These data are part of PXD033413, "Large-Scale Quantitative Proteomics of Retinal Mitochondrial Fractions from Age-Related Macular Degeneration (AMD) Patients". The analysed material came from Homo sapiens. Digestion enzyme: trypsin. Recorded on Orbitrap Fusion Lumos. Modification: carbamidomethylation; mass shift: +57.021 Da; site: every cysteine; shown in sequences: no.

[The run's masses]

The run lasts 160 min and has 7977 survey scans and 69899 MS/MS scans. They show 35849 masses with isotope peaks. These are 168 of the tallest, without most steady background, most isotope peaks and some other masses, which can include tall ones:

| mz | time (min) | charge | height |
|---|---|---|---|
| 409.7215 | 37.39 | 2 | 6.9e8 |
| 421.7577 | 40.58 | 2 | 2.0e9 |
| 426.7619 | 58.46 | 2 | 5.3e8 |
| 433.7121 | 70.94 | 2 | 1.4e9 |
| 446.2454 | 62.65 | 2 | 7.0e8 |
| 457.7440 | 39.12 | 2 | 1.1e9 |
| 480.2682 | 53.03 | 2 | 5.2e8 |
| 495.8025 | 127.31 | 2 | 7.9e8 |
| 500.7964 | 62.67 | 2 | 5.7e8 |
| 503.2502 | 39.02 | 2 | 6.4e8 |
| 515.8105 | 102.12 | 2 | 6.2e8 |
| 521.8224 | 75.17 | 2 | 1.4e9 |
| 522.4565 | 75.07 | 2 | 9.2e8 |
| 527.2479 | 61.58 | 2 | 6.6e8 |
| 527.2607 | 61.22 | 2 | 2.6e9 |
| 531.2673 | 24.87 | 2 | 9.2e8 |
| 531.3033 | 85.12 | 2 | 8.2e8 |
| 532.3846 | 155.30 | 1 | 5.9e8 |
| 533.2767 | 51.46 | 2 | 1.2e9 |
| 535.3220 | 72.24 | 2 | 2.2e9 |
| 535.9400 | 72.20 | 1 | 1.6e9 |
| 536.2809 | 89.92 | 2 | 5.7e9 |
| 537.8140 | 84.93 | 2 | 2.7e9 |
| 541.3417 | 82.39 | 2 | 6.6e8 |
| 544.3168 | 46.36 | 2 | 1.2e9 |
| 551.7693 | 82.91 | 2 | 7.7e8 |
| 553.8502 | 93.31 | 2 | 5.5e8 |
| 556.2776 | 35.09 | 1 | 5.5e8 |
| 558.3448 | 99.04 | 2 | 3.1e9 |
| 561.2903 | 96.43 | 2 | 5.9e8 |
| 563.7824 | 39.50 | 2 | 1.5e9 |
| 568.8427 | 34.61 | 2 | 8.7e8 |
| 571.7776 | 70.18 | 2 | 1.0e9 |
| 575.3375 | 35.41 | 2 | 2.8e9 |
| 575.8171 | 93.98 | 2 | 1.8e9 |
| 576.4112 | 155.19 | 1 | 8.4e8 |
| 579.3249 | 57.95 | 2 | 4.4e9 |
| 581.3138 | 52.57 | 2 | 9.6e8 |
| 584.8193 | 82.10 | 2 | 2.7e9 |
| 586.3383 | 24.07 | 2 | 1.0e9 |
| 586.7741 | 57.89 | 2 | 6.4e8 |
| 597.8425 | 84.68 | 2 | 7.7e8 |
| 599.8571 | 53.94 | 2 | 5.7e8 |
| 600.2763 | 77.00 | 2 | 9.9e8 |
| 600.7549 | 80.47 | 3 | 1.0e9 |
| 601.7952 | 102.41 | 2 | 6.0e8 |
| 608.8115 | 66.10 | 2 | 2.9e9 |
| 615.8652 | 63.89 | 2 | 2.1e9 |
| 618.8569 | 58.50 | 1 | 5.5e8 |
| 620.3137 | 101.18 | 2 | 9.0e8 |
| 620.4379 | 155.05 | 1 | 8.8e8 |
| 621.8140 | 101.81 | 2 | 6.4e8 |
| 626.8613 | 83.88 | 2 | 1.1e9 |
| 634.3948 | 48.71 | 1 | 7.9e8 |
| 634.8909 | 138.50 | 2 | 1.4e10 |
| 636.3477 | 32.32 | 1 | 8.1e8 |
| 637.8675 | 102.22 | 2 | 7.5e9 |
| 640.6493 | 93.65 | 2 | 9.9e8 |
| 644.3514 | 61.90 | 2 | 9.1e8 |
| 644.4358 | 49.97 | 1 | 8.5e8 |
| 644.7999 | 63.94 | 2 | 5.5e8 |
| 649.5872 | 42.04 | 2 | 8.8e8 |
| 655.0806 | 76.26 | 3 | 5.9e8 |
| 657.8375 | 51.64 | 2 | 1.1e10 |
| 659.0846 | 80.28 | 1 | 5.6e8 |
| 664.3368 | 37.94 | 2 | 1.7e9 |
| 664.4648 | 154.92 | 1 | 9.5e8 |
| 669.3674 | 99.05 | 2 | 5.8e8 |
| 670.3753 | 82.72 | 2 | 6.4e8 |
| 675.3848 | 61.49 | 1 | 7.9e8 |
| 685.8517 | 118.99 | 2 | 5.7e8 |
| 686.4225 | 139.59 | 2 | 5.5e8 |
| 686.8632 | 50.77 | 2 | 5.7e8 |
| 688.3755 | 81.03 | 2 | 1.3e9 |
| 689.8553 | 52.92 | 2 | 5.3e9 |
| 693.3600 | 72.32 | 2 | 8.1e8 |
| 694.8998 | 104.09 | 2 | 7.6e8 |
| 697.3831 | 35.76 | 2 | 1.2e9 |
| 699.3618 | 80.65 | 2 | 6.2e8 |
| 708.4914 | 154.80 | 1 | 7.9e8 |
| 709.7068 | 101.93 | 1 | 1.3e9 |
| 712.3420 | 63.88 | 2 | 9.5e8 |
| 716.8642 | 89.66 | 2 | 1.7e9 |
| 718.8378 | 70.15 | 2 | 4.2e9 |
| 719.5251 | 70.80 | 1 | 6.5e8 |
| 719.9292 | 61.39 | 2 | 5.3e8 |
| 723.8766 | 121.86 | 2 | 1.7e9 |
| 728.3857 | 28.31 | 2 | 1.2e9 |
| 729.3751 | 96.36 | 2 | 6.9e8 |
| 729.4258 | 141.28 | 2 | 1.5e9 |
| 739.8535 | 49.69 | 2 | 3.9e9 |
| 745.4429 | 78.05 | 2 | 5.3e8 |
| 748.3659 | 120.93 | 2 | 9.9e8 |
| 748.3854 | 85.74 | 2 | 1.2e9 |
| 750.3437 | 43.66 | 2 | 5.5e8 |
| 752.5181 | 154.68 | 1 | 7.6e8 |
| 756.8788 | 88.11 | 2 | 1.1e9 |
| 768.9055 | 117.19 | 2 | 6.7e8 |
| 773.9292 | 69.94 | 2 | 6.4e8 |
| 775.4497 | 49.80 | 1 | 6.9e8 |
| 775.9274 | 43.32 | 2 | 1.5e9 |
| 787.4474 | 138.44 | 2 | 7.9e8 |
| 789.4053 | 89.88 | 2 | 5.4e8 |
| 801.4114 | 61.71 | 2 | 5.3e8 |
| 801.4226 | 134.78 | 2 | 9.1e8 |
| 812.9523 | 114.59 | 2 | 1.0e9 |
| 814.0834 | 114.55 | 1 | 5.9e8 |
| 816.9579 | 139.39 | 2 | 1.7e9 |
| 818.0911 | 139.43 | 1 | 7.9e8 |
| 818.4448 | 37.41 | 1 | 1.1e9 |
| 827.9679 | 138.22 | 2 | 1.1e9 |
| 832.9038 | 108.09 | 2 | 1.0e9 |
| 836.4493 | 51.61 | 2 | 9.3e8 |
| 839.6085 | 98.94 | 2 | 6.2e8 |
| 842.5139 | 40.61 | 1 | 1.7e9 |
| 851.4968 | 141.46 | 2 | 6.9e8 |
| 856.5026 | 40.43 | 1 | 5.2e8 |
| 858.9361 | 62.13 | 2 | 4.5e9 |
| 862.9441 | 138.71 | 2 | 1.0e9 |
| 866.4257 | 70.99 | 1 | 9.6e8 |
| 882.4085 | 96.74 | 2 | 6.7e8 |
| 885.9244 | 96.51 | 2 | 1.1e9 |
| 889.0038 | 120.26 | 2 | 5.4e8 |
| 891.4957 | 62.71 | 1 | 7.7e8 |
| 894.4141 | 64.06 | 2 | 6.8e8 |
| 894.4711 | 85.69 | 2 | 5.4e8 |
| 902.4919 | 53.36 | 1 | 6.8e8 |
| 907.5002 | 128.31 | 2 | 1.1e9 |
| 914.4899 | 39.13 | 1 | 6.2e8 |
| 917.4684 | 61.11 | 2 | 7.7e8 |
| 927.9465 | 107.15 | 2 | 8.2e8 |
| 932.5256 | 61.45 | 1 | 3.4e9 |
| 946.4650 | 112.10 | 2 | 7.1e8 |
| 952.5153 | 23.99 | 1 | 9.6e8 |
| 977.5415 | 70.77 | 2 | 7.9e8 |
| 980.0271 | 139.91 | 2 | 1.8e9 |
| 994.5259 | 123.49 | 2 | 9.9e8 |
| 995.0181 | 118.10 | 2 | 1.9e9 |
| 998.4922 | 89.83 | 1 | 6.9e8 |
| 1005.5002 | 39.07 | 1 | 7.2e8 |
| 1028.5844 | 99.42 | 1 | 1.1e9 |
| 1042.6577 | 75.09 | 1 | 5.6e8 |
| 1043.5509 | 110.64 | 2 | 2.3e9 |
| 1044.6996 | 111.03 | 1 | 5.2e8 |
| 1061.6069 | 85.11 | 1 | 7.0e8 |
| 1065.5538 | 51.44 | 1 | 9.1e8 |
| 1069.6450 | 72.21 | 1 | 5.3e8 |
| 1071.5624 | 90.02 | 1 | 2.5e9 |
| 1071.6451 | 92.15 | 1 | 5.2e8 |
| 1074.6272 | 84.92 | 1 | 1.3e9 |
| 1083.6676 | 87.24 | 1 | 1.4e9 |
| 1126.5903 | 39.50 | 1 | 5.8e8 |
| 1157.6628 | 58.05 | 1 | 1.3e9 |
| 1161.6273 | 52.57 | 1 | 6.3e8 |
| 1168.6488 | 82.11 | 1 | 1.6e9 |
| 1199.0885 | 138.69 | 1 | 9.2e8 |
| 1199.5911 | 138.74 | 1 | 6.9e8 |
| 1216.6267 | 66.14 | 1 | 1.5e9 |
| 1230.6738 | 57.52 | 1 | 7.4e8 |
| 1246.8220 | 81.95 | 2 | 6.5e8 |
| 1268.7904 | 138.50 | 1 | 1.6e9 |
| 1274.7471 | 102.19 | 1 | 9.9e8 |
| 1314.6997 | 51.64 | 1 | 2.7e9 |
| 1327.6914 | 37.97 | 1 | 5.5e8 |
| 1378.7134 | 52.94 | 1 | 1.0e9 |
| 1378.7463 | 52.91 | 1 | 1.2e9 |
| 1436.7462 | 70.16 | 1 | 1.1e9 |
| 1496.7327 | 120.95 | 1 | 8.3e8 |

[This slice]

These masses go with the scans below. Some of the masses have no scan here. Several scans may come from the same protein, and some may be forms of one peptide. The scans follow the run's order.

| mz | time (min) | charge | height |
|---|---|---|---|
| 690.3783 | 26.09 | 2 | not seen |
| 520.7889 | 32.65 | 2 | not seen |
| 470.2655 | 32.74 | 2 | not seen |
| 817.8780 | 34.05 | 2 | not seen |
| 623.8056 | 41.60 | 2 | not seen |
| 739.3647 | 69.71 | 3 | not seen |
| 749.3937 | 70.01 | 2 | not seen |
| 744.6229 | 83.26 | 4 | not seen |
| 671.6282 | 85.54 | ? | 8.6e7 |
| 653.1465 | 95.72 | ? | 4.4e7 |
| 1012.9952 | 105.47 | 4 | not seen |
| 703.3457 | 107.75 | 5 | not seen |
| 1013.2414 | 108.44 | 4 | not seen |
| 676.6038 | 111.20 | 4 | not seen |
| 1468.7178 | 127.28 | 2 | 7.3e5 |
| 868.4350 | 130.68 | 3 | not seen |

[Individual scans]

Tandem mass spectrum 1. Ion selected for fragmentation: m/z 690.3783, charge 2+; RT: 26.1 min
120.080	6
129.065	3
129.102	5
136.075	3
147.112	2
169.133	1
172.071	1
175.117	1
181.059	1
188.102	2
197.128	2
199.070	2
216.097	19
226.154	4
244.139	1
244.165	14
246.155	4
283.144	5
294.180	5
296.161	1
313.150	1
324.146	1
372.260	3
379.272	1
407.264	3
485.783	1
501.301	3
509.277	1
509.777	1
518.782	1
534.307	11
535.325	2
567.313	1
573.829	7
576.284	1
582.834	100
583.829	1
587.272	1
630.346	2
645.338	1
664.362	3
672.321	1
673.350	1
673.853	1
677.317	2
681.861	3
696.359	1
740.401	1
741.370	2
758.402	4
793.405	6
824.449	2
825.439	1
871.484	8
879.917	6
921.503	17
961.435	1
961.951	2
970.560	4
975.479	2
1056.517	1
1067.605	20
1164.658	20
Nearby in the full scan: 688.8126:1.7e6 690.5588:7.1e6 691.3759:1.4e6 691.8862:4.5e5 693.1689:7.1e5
Possible peptides: {"TNPPVIQEEKPK": "99%"}
Assigned peaks:
147.112 → y1
244.165 → y2
372.260 → y3
501.301 → y4
630.346 → y5
758.402 → y6
871.484 → y7
970.560 → y8
485.783 → y8++
1067.605 → y9
534.307 → y9++
1164.658 → y10
582.834 → y10++
216.097 → b2
313.150 → b3
129.102 → y1-H2O
226.154 → y2-H2O
741.370 → y6-NH3
573.829 → y10-H2O++
199.070 → b2-NH3
188.102 → a2
681.861 → parent-NH3++
169.133 → PV-CO internal
197.128 → PV internal
294.180 → PPV internal
407.264 → PPVI internal
535.325 → PPVIQ internal
567.313 → PVIQE internal
664.362 → PPVIQE internal
696.359 → PVIQEE internal

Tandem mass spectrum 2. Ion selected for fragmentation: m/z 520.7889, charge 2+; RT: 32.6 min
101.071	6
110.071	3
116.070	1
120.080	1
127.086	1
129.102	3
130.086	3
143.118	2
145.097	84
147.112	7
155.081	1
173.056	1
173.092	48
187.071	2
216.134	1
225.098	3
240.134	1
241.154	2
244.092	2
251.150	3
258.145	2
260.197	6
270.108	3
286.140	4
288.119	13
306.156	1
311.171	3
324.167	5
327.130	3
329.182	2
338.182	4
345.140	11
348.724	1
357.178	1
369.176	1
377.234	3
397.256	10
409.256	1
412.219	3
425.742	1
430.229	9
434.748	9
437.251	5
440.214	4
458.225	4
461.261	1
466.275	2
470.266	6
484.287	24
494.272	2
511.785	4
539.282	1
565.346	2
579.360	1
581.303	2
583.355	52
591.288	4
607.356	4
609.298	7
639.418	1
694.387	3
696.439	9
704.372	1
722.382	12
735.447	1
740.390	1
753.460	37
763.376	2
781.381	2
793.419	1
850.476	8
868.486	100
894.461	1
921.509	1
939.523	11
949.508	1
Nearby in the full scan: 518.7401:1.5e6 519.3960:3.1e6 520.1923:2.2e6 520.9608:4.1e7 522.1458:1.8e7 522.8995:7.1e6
Possible peptides: {"TADGIVSHLK": "99%"}
Assigned peaks:
147.112 → y1
260.197 → y2
397.256 → y3
484.287 → y4
583.355 → y5
696.439 → y6
348.724 → y6++
753.460 → y7
377.234 → y7++
868.486 → y8
434.748 → y8++
939.523 → y9
470.266 → y9++
173.092 → b2
288.119 → b3
345.140 → b4
458.225 → b5
781.381 → b8
894.461 → b9
129.102 → y1-H2O
130.086 → y1-NH3
466.275 → y4-H2O
565.346 → y5-H2O
735.447 → y7-H2O
850.476 → y8-H2O
425.742 → y8-H2O++
921.509 → y9-H2O
461.261 → y9-H2O++
155.081 → b2-H2O
270.108 → b3-H2O
327.130 → b4-H2O
440.214 → b5-H2O
539.282 → b6-H2O
763.376 → b8-H2O
145.097 → a2
430.229 → a5
511.785 → parent-H2O++
173.056 → DG internal
187.071 → AD internal
225.098 → SH internal
244.092 → ADG internal
251.150 → HL internal
286.140 → DGI internal
306.156 → VSH-H2O internal
324.167 → VSH internal
338.182 → SHL internal
357.178 → ADGI internal
437.251 → IVSH internal
110.071 → imm. H

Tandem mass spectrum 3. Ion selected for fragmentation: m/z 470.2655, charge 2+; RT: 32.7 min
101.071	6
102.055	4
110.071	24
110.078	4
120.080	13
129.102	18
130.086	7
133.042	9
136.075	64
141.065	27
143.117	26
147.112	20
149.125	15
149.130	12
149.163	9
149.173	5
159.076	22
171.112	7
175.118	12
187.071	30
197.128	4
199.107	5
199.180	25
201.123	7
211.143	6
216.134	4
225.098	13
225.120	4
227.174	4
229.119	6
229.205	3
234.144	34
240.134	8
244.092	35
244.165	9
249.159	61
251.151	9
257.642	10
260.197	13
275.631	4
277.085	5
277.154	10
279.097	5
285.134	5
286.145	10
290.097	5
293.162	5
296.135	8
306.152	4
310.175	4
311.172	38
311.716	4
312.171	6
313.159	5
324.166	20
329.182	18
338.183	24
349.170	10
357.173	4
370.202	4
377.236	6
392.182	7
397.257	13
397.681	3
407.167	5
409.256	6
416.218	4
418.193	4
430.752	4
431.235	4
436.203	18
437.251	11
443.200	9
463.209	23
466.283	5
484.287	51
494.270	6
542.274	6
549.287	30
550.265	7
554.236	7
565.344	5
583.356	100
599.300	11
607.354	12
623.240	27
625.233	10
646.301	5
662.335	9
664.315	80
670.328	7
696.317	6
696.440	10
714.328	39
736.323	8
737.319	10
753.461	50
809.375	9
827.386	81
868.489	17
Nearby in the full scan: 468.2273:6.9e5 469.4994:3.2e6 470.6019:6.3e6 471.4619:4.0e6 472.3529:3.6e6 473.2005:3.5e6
Against scan 2, this peptide measures about 101.05 Da lighter. Shared peaks include scan 2's y2, y3, y4, y5, y6, y7, y7++ and y8. Moved by the same mass: scan 2's b3 to 187.071 (b2 here), b4 to 244.092 (b3 here), b5 to 357.173 (b4 here).
Possible peptides: {"ADGIVSHLK": "99%"}
Assigned peaks:
147.112 → y1
260.197 → y2
397.257 → y3
484.287 → y4
583.356 → y5
696.440 → y6
753.461 → y7
377.236 → y7++
868.489 → y8
187.071 → b2
244.092 → b3
357.173 → b4
129.102 → y1-H2O
130.086 → y1-NH3
565.344 → y5-H2O
159.076 → a2
329.182 → a4
324.166 → VSH internal
338.183 → SHL internal
437.251 → IVSH internal
110.071 → imm. H

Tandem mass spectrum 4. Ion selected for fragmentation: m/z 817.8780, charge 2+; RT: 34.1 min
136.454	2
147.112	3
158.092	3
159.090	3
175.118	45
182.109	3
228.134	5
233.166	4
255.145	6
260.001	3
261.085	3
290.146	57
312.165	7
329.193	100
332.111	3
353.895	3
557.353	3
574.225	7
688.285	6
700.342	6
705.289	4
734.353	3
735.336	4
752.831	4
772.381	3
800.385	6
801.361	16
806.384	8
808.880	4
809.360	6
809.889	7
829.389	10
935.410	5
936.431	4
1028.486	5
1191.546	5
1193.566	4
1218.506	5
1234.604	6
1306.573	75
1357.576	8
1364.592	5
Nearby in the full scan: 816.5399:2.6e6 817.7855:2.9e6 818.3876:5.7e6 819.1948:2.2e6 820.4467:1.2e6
Possible peptides: {"IFRD[Dehydrated]GEEAGAYDGPR": "70%", "IFRDGE[Dehydrated]EAGAYDGPR": "15%"}
Assigned peaks (first sequence):
175.118 → y1
329.193 → y3
735.336 → y7
806.384 → y8
935.410 → y9
1218.506 → y12
700.342 → b6
829.389 → b7
1028.486 → b10
1191.546 → b11
1306.573 → b12
158.092 → y1-NH3
255.145 → y2-NH3
312.165 → y3-NH3
1357.576 → y13-NH3
752.831 → y14-NH3++
233.166 → a2
808.880 → parent-H2O++
809.360 → parent-NH3++

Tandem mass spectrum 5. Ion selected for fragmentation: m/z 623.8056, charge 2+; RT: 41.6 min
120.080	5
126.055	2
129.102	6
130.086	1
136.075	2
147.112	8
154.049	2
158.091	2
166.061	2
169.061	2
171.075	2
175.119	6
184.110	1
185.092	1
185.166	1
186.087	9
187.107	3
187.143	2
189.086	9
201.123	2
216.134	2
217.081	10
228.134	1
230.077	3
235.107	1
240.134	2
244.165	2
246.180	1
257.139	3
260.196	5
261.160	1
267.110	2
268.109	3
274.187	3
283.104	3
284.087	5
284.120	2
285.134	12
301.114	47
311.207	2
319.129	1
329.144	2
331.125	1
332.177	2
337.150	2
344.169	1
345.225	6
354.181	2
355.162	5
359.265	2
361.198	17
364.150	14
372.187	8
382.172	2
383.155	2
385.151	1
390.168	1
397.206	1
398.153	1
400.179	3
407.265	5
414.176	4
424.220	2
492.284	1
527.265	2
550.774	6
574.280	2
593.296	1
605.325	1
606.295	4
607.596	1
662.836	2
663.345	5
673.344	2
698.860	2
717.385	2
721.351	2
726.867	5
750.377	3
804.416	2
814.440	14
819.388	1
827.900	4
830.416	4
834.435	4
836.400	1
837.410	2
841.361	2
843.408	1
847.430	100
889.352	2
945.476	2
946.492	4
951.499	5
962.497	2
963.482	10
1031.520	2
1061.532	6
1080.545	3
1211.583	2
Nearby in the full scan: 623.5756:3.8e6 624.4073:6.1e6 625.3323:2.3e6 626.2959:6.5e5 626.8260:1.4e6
Possible peptides: {"ANDVPSPYEVR": "99%"}
Assigned peaks:
175.119 → y1
274.187 → y2
663.345 → y5
332.177 → y5++
750.377 → y6
847.430 → y7
424.220 → y7++
946.492 → y8
1061.532 → y9
186.087 → b2
301.114 → b3
400.179 → b4
169.061 → b2-NH3
283.104 → b3-H2O
284.087 → b3-NH3
382.172 → b4-H2O
383.155 → b4-NH3
158.091 → a2
372.187 → a4
185.092 → PS internal
230.077 → ND internal
329.144 → NDV internal
390.168 → PYE internal
136.075 → imm. Y

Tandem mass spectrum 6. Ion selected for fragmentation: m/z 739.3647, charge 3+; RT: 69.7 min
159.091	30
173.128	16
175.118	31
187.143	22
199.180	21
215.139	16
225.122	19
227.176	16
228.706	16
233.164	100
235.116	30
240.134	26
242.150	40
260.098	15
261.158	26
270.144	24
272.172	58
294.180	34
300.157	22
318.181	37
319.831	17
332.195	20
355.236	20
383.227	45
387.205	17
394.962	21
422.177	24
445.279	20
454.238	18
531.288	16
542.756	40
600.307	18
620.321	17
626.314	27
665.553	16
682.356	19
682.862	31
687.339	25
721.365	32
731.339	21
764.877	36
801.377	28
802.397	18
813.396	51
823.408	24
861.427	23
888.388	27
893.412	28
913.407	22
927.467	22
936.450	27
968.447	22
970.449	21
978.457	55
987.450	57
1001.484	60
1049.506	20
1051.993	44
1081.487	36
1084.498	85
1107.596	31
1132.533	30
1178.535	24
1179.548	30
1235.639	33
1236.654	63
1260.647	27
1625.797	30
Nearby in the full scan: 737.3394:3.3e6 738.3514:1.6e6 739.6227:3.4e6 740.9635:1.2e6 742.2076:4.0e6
Possible peptides: {"IFGICPHMTEDNKDLIQGK": "99%"}
Assigned peaks:
332.195 → y3
445.279 → y4
1260.647 → y11
764.877 → y13++
1625.797 → y14
813.396 → y14++
893.412 → y15++
978.457 → y17++
1051.993 → y18++
261.158 → b2
318.181 → b3
687.339 → y12-H2O++
233.164 → a2
355.236 → LIQ internal

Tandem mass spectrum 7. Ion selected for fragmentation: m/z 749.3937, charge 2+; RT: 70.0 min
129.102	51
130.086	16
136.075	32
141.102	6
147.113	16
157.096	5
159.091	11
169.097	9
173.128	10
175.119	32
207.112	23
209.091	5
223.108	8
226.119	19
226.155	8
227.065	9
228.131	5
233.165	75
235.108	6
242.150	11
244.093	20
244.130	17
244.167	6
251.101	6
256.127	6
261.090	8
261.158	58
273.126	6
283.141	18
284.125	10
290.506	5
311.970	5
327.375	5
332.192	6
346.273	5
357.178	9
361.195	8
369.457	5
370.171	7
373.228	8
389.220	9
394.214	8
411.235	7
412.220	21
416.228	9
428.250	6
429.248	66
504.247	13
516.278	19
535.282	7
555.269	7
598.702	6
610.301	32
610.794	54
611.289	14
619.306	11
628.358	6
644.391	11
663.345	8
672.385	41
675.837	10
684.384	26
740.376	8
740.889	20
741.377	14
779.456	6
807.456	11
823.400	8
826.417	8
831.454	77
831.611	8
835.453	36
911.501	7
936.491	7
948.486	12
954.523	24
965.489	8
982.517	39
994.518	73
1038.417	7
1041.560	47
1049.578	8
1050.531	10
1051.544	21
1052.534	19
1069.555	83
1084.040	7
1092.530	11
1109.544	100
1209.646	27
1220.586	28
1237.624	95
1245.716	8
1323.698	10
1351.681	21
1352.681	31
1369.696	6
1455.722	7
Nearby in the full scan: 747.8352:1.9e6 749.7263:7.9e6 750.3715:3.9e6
Possible peptides: {"RGFPTIYFSPANK": "99%"}
Assigned peaks:
147.113 → y1
261.158 → y2
332.192 → y3
429.248 → y4
516.278 → y5
663.345 → y6
826.417 → y7
361.195 → b3
672.385 → b6
835.453 → b7
982.517 → b8
1069.555 → b9
535.282 → b9++
1237.624 → b11
1351.681 → b12
129.102 → y1-H2O
130.086 → y1-NH3
244.130 → y2-NH3
411.235 → y4-H2O
412.220 → y4-NH3
1323.698 → y12-H2O
965.489 → b8-NH3
1051.544 → b9-H2O
1052.534 → b9-NH3
1220.586 → b11-NH3
644.391 → a6
807.456 → a7
954.523 → a8
1041.560 → a9
1209.646 → a11
740.376 → parent-H2O++
740.889 → parent-NH3++
256.127 → SPA internal
283.141 → PAN internal
370.171 → SPAN internal
136.075 → imm. Y
1352.681 → b12 isotope

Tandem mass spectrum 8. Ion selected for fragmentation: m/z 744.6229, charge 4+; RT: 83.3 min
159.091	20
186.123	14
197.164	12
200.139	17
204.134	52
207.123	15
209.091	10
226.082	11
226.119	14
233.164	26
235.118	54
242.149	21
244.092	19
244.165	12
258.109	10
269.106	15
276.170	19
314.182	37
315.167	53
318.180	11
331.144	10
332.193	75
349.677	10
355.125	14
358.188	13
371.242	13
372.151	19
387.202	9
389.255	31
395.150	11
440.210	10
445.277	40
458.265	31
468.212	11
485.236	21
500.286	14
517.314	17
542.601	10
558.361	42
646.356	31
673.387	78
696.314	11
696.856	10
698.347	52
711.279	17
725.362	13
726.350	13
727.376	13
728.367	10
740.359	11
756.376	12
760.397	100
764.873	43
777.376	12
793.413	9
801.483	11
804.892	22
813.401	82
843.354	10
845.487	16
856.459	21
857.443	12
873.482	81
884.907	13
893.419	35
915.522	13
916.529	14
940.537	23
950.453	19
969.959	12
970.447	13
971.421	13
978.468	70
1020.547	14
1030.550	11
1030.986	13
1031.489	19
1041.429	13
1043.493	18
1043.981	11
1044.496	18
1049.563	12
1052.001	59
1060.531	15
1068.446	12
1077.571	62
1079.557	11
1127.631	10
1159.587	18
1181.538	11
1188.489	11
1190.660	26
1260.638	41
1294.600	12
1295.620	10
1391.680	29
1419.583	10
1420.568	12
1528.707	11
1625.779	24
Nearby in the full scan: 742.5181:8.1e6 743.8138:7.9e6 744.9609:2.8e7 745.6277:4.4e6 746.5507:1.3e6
Against scan 6, the neutral mass is about 759.39 Da heavier. The peaks in common include that scan's y4, y11, y13++, y14, y14++, y15++, y17++ and y18++. Moved by the same mass: scan 6's b2 to 1020.547 (b8 here), b3 to 1077.571 (b9 here).
Possible peptides: {"KFIQENIFGICPHMTEDNKDLIQGK": "99%"}
Assigned peaks:
204.134 → y2
332.193 → y3
445.277 → y4
558.361 → y5
673.387 → y6
801.483 → y7
915.522 → y8
458.265 → y8++
1030.550 → y9
1159.587 → y10
387.202 → y10+++
1260.638 → y11
1391.680 → y12
764.873 → y13++
1625.779 → y14
813.401 → y14++
542.601 → y14+++
893.419 → y15++
978.468 → y17++
1052.001 → y18++
777.376 → y20+++
276.170 → b2
389.255 → b3
517.314 → b4
646.356 → b5
760.397 → b6
873.482 → b7
1020.547 → b8
1077.571 → b9
1190.660 → b10
1030.986 → b17++
314.182 → y3-H2O
315.167 → y3-NH3
804.892 → y14-NH3++
884.907 → y15-NH3++
969.959 → y17-NH3++
1043.493 → y18-NH3++
371.242 → b3-H2O
186.123 → b3-H2O++
500.286 → b4-NH3
856.459 → b7-NH3
1060.531 → b9-NH3
845.487 → a7
740.359 → parent-NH3++++
207.123 → PH-CO internal
226.082 → EN-H2O internal
235.118 → PH internal
242.149 → IQ internal
244.092 → EN internal
258.109 → QE internal
269.106 → HM internal
318.180 → IFG internal
331.144 → GIC internal
372.151 → QEN internal
395.150 → CPH internal
485.236 → IQEN internal
711.279 → PHMTED internal
916.529 → y8 isotope
1031.489 → b17++ isotope

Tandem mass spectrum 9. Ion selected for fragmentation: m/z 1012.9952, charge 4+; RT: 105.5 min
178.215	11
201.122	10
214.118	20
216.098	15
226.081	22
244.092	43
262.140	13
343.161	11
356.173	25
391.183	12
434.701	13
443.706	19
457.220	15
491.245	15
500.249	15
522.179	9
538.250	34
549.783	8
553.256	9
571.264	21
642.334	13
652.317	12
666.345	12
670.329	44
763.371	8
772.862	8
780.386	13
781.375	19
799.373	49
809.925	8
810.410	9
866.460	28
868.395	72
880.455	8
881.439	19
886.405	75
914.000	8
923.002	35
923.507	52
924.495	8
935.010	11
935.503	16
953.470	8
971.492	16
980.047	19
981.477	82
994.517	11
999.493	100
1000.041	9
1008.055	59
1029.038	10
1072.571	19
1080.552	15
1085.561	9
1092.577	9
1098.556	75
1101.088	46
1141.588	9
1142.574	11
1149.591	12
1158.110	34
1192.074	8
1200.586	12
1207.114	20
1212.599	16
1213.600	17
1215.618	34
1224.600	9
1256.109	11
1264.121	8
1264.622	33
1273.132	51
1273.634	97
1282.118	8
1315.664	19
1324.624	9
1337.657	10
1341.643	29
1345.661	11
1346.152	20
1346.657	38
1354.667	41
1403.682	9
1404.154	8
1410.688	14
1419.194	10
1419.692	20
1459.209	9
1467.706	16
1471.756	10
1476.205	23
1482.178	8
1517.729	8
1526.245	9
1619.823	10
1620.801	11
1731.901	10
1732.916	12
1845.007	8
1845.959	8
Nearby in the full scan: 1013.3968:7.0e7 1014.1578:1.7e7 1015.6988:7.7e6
Possible peptides: {"FAHTNVESLVNEYDDNGEGIILFRPSHLTNKFEDK": "99%"}
Assigned peaks:
262.140 → y2
391.183 → y3
538.250 → y4
666.345 → y5
780.386 → y6
881.439 → y7
994.517 → y8
1315.664 → y11
1471.756 → y12
809.925 → y13++
1731.901 → y14
866.460 → y14++
1845.007 → y15
923.002 → y15++
1008.055 → y17++
1072.571 → y18++
1101.088 → y19++
1158.110 → y20++
1215.618 → y21++
1273.132 → y22++
1354.667 → y23++
1419.194 → y24++
1476.205 → y25++
356.173 → b3
457.220 → b4
571.264 → b5
670.329 → b6
799.373 → b7
886.405 → b8
443.706 → b8++
999.493 → b9
500.249 → b9++
1098.556 → b10
549.783 → b10++
1212.599 → b11
1341.643 → b12
763.371 → y6-NH3
1200.586 → y10-H2O
914.000 → y15-H2O++
1092.577 → y19-NH3++
1149.591 → y20-NH3++
1207.114 → y21-NH3++
1264.121 → y22-H2O++
1264.622 → y22-NH3++
1345.661 → y23-H2O++
1346.152 → y23-NH3++
1410.688 → y24-NH3++
1467.706 → y25-NH3++
553.256 → b5-H2O
652.317 → b6-H2O
868.395 → b8-H2O
434.701 → b8-H2O++
981.477 → b9-H2O
491.245 → b9-H2O++
1080.552 → b10-H2O
1324.624 → b12-NH3
642.334 → a6
971.492 → a9
201.122 → SL internal
214.118 → NV internal
216.098 → TN internal
226.081 → NE-H2O internal
244.092 → NE internal
343.161 → NVE internal
522.179 → NEYD internal
923.507 → y15++ isotope
1213.600 → b11 isotope
1273.634 → y22++ isotope
1346.657 → y23-NH3++ isotope
1419.692 → y24++ isotope
1732.916 → y14 isotope

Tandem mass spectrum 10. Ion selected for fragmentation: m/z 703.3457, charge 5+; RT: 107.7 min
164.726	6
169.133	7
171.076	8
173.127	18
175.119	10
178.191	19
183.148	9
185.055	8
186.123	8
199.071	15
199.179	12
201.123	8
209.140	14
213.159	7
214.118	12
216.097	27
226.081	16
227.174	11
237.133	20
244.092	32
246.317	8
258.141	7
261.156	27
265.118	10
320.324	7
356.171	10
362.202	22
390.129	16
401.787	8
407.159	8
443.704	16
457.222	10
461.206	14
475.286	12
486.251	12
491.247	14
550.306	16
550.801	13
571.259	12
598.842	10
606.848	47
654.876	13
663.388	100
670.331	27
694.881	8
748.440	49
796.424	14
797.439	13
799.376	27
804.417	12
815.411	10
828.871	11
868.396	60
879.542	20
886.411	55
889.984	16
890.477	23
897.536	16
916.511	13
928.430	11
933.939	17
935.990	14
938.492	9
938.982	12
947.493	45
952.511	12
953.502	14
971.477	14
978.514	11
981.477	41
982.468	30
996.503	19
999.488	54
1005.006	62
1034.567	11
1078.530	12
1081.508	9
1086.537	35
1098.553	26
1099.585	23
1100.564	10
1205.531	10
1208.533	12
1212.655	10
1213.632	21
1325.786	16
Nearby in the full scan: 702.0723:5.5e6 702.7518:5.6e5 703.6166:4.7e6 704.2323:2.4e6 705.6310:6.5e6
Relative to scan 9, this peptide measures about 536.26 Da lighter. Shared peaks include that scan's b4, b5, b6, b7, b8, b8++, b9 and b10. Moved by the same mass, divided by the ion's charge: that scan's y20++ to 889.984 (y16++ here), y21++ to 947.493 (y17++ here), y22++ to 1005.006 (y18++ here), y23++ to 1086.537 (y19++ here).
Possible peptides: {"FAHTNVESLVNEYDDN[Ammonia-loss]GEGIILFRPSHLTNK": "70%"}
Assigned peaks:
261.156 → y2
362.202 → y3
475.286 → y4
796.424 → y7
1099.585 → y9
550.306 → y9++
606.848 → y10++
1325.786 → y11
663.388 → y11++
748.440 → y13++
889.984 → y16++
947.493 → y17++
1005.006 → y18++
1086.537 → y19++
981.477 → y26+++
356.171 → b3
457.222 → b4
571.259 → b5
670.331 → b6
799.376 → b7
886.411 → b8
443.704 → b8++
999.488 → b9
1098.553 → b10
654.876 → y11-NH3++
938.492 → y17-H2O++
938.982 → y17-NH3++
996.503 → y18-NH3++
868.396 → b8-H2O
982.468 → b9-NH3
491.247 → b9-H2O++
173.127 → SL-CO internal
186.123 → NV-CO internal
199.179 → II-CO internal
201.123 → SL internal
213.159 → LV internal
214.118 → NV internal
216.097 → TN internal
226.081 → NE-H2O internal
227.174 → II internal
244.092 → NE internal
407.159 → NEY internal

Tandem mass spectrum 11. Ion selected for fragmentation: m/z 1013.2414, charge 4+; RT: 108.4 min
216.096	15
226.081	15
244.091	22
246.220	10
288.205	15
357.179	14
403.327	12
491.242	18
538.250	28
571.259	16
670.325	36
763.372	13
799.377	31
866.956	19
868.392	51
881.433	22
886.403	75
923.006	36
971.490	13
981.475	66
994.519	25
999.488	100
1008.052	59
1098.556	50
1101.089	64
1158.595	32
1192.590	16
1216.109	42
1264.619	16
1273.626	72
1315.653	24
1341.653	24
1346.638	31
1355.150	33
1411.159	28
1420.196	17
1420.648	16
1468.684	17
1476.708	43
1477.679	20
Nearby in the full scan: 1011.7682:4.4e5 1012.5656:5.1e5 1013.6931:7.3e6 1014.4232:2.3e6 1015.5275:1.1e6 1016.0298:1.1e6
Against scan 9, the neutral mass is about 0.98 Da heavier. The peaks in common include scan 9's b12, y4, y7, y8, y11, y15++, y17++ and y19++. Shifted by that mass, divided by the ion's charge: scan 9's y20++ to 1158.595, y21++ to 1216.109, y22++ to 1273.626, y23++ to 1355.150, y25++ to 1476.708.
Possible peptides: {"FAHTNVESLVNEYDDN[Deamidated]GEGIILFRPSHLTNKFEDK": "98%"}
Assigned peaks:
538.250 → y4
881.433 → y7
994.519 → y8
1315.653 → y11
923.006 → y15++
1008.052 → y17++
1101.089 → y19++
1158.595 → y20++
1216.109 → y21++
1273.626 → y22++
1355.150 → y23++
1476.708 → y25++
571.259 → b5
670.325 → b6
799.377 → b7
886.403 → b8
999.488 → b9
1098.556 → b10
1341.653 → b12
763.372 → y6-NH3
1264.619 → y22-H2O++
1346.638 → y23-NH3++
1411.159 → y24-NH3++
868.392 → b8-H2O
981.475 → b9-H2O
491.242 → b9-H2O++
971.490 → a9
216.096 → TN internal
226.081 → NE-H2O internal
244.091 → NE internal
357.179 → GEGI internal

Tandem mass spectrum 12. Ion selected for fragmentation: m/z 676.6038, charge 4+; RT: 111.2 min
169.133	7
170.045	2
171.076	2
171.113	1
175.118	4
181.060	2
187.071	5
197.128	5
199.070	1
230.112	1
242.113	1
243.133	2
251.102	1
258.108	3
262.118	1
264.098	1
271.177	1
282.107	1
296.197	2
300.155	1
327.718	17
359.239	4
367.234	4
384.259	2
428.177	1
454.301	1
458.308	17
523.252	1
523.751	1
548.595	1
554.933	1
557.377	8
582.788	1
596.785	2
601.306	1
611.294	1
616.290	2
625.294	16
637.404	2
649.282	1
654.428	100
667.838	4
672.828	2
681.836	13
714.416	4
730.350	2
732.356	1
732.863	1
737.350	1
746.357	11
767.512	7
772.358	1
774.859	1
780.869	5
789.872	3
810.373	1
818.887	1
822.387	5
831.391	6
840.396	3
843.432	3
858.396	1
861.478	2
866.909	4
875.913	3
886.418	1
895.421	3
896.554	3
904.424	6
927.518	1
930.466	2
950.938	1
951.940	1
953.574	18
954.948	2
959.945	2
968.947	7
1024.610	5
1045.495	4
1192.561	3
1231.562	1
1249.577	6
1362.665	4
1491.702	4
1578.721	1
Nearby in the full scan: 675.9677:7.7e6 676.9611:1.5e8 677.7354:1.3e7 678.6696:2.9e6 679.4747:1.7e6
Possible peptides: {"KTFSHELSDFGLESTAGEIPVVAIR": "99%"}
Assigned peaks:
175.118 → y1
359.239 → y3
458.308 → y4
557.377 → y5
654.428 → y6
327.718 → y6++
767.512 → y7
384.259 → y7++
896.554 → y8
953.574 → y9
1024.610 → y10
601.306 → b5
730.350 → b6
843.432 → b7
930.466 → b8
1045.495 → b9
523.252 → b9++
1192.561 → b10
596.785 → b10++
1249.577 → b11
625.294 → b11++
1362.665 → b12
681.836 → b12++
1491.702 → b13
746.357 → b13++
789.872 → b14++
840.396 → b15++
875.913 → b16++
904.424 → b17++
968.947 → b18++
271.177 → y2-NH3
637.404 → y6-NH3
1231.562 → b11-H2O
616.290 → b11-H2O++
672.828 → b12-H2O++
737.350 → b13-H2O++
780.869 → b14-H2O++
831.391 → b15-H2O++
866.909 → b16-H2O++
895.421 → b17-H2O++
959.945 → b18-H2O++
169.133 → PV-CO internal
171.113 → GL internal
187.071 → GE internal
197.128 → PV internal
230.112 → TAG internal
243.133 → EL internal
258.108 → AGE internal
296.197 → PVV internal
300.155 → GLE internal
367.234 → PVVA internal
523.751 → b9++ isotope

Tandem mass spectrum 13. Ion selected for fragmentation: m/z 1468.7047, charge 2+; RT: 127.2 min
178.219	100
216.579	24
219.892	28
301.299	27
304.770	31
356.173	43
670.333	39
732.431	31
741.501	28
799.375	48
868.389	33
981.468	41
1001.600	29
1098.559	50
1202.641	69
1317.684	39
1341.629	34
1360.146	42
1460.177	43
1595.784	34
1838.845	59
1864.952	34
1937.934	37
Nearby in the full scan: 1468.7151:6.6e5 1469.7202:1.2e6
Against scan 9, the neutral mass is about 1112.56 Da lighter. Shared peaks include that scan's b3, b6, b7, b10 and b12.
Possible peptides: {"FAHTNVESLVNEYDDNGEGIILFRPS": "90%"}
Assigned peaks:
732.431 → y6
1202.641 → y11
1317.684 → y12
1595.784 → y14
1838.845 → y16
1937.934 → y17
356.173 → b3
670.333 → b6
799.375 → b7
1098.559 → b10
1341.629 → b12
868.389 → b8-H2O
981.468 → b9-H2O
1460.177 → parent-NH3++

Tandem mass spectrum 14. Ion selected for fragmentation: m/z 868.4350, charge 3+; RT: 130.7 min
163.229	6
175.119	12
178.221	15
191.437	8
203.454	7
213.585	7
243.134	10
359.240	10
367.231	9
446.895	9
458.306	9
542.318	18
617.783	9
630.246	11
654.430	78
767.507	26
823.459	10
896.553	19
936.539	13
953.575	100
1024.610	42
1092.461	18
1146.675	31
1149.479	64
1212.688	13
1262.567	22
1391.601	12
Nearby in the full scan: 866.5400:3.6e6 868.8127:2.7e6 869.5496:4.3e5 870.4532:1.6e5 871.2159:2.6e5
Possible peptides: {"TFS[Formyl]HELSDFGLESTAGEIPVVAIR": "50%", "T[Formyl]FSHELSDFGLESTAGEIPVVAIR": "20%", "[Formyl]-TFSHELSDFGLESTAGEIPVVAIR": "15%"}
Assigned peaks (first sequence):
175.119 → y1
359.240 → y3
458.306 → y4
654.430 → y6
767.507 → y7
896.553 → y8
953.575 → y9
1024.610 → y10
1212.688 → y12
630.246 → b5
1092.461 → b9
1149.479 → b10
1262.567 → b11
1391.601 → b12
936.539 → y9-NH3
243.134 → EL internal
367.231 → PVVA internal

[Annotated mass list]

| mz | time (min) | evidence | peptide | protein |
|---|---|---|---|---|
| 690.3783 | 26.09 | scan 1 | TNPPVIQEEKPK | PDIA3 |
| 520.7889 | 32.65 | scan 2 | TADGIVSHLK | PDIA3 |
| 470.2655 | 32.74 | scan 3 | ADGIVSHLK | PDIA3 |
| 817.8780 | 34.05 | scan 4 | IFRD[Dehydrated]GEEAGAYDGPR (site uncertain) | PDIA3 |
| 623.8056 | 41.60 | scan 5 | ANDVPSPYEVR | PDIA3 |
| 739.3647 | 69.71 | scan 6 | IFGICPHMTEDNKDLIQGK | PDIA3 |
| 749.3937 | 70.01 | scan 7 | RGFPTIYFSPANK | PDIA3 |
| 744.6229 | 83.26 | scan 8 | KFIQENIFGICPHMTEDNKDLIQGK | PDIA3 |
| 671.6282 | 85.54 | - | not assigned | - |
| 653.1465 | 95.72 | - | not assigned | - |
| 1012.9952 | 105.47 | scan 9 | FAHTNVESLVNEYDDNGEGIILFRPSHLTNKFEDK | PDIA3 |
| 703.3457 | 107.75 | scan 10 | FAHTNVESLVNEYDDN[Ammonia-loss]GEGIILFRPSHLTNK (uncertain) | PDIA3, if the peptide is right |
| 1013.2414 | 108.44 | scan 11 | FAHTNVESLVNEYDDN[Deamidated]GEGIILFRPSHLTNKFEDK | PDIA3 |
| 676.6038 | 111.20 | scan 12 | KTFSHELSDFGLESTAGEIPVVAIR | PDIA3 |
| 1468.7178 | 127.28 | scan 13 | FAHTNVESLVNEYDDNGEGIILFRPS | PDIA3 |
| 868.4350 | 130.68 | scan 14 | TFS[Formyl]HELSDFGLESTAGEIPVVAIR (site uncertain) | PDIA3 |

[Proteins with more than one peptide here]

- Scans 1, 2, 3, 4, 5, 6, 7, 8, 9, 11, 12, 13 and 14: 12 peptides of Protein disulfide-isomerase A3 (PDIA3, P30101). These scans cover residues 105-129, 184-218, 234-258, 305-329, 438-460 and 485-496 of its 505 residues. Scan 10 may belong here too.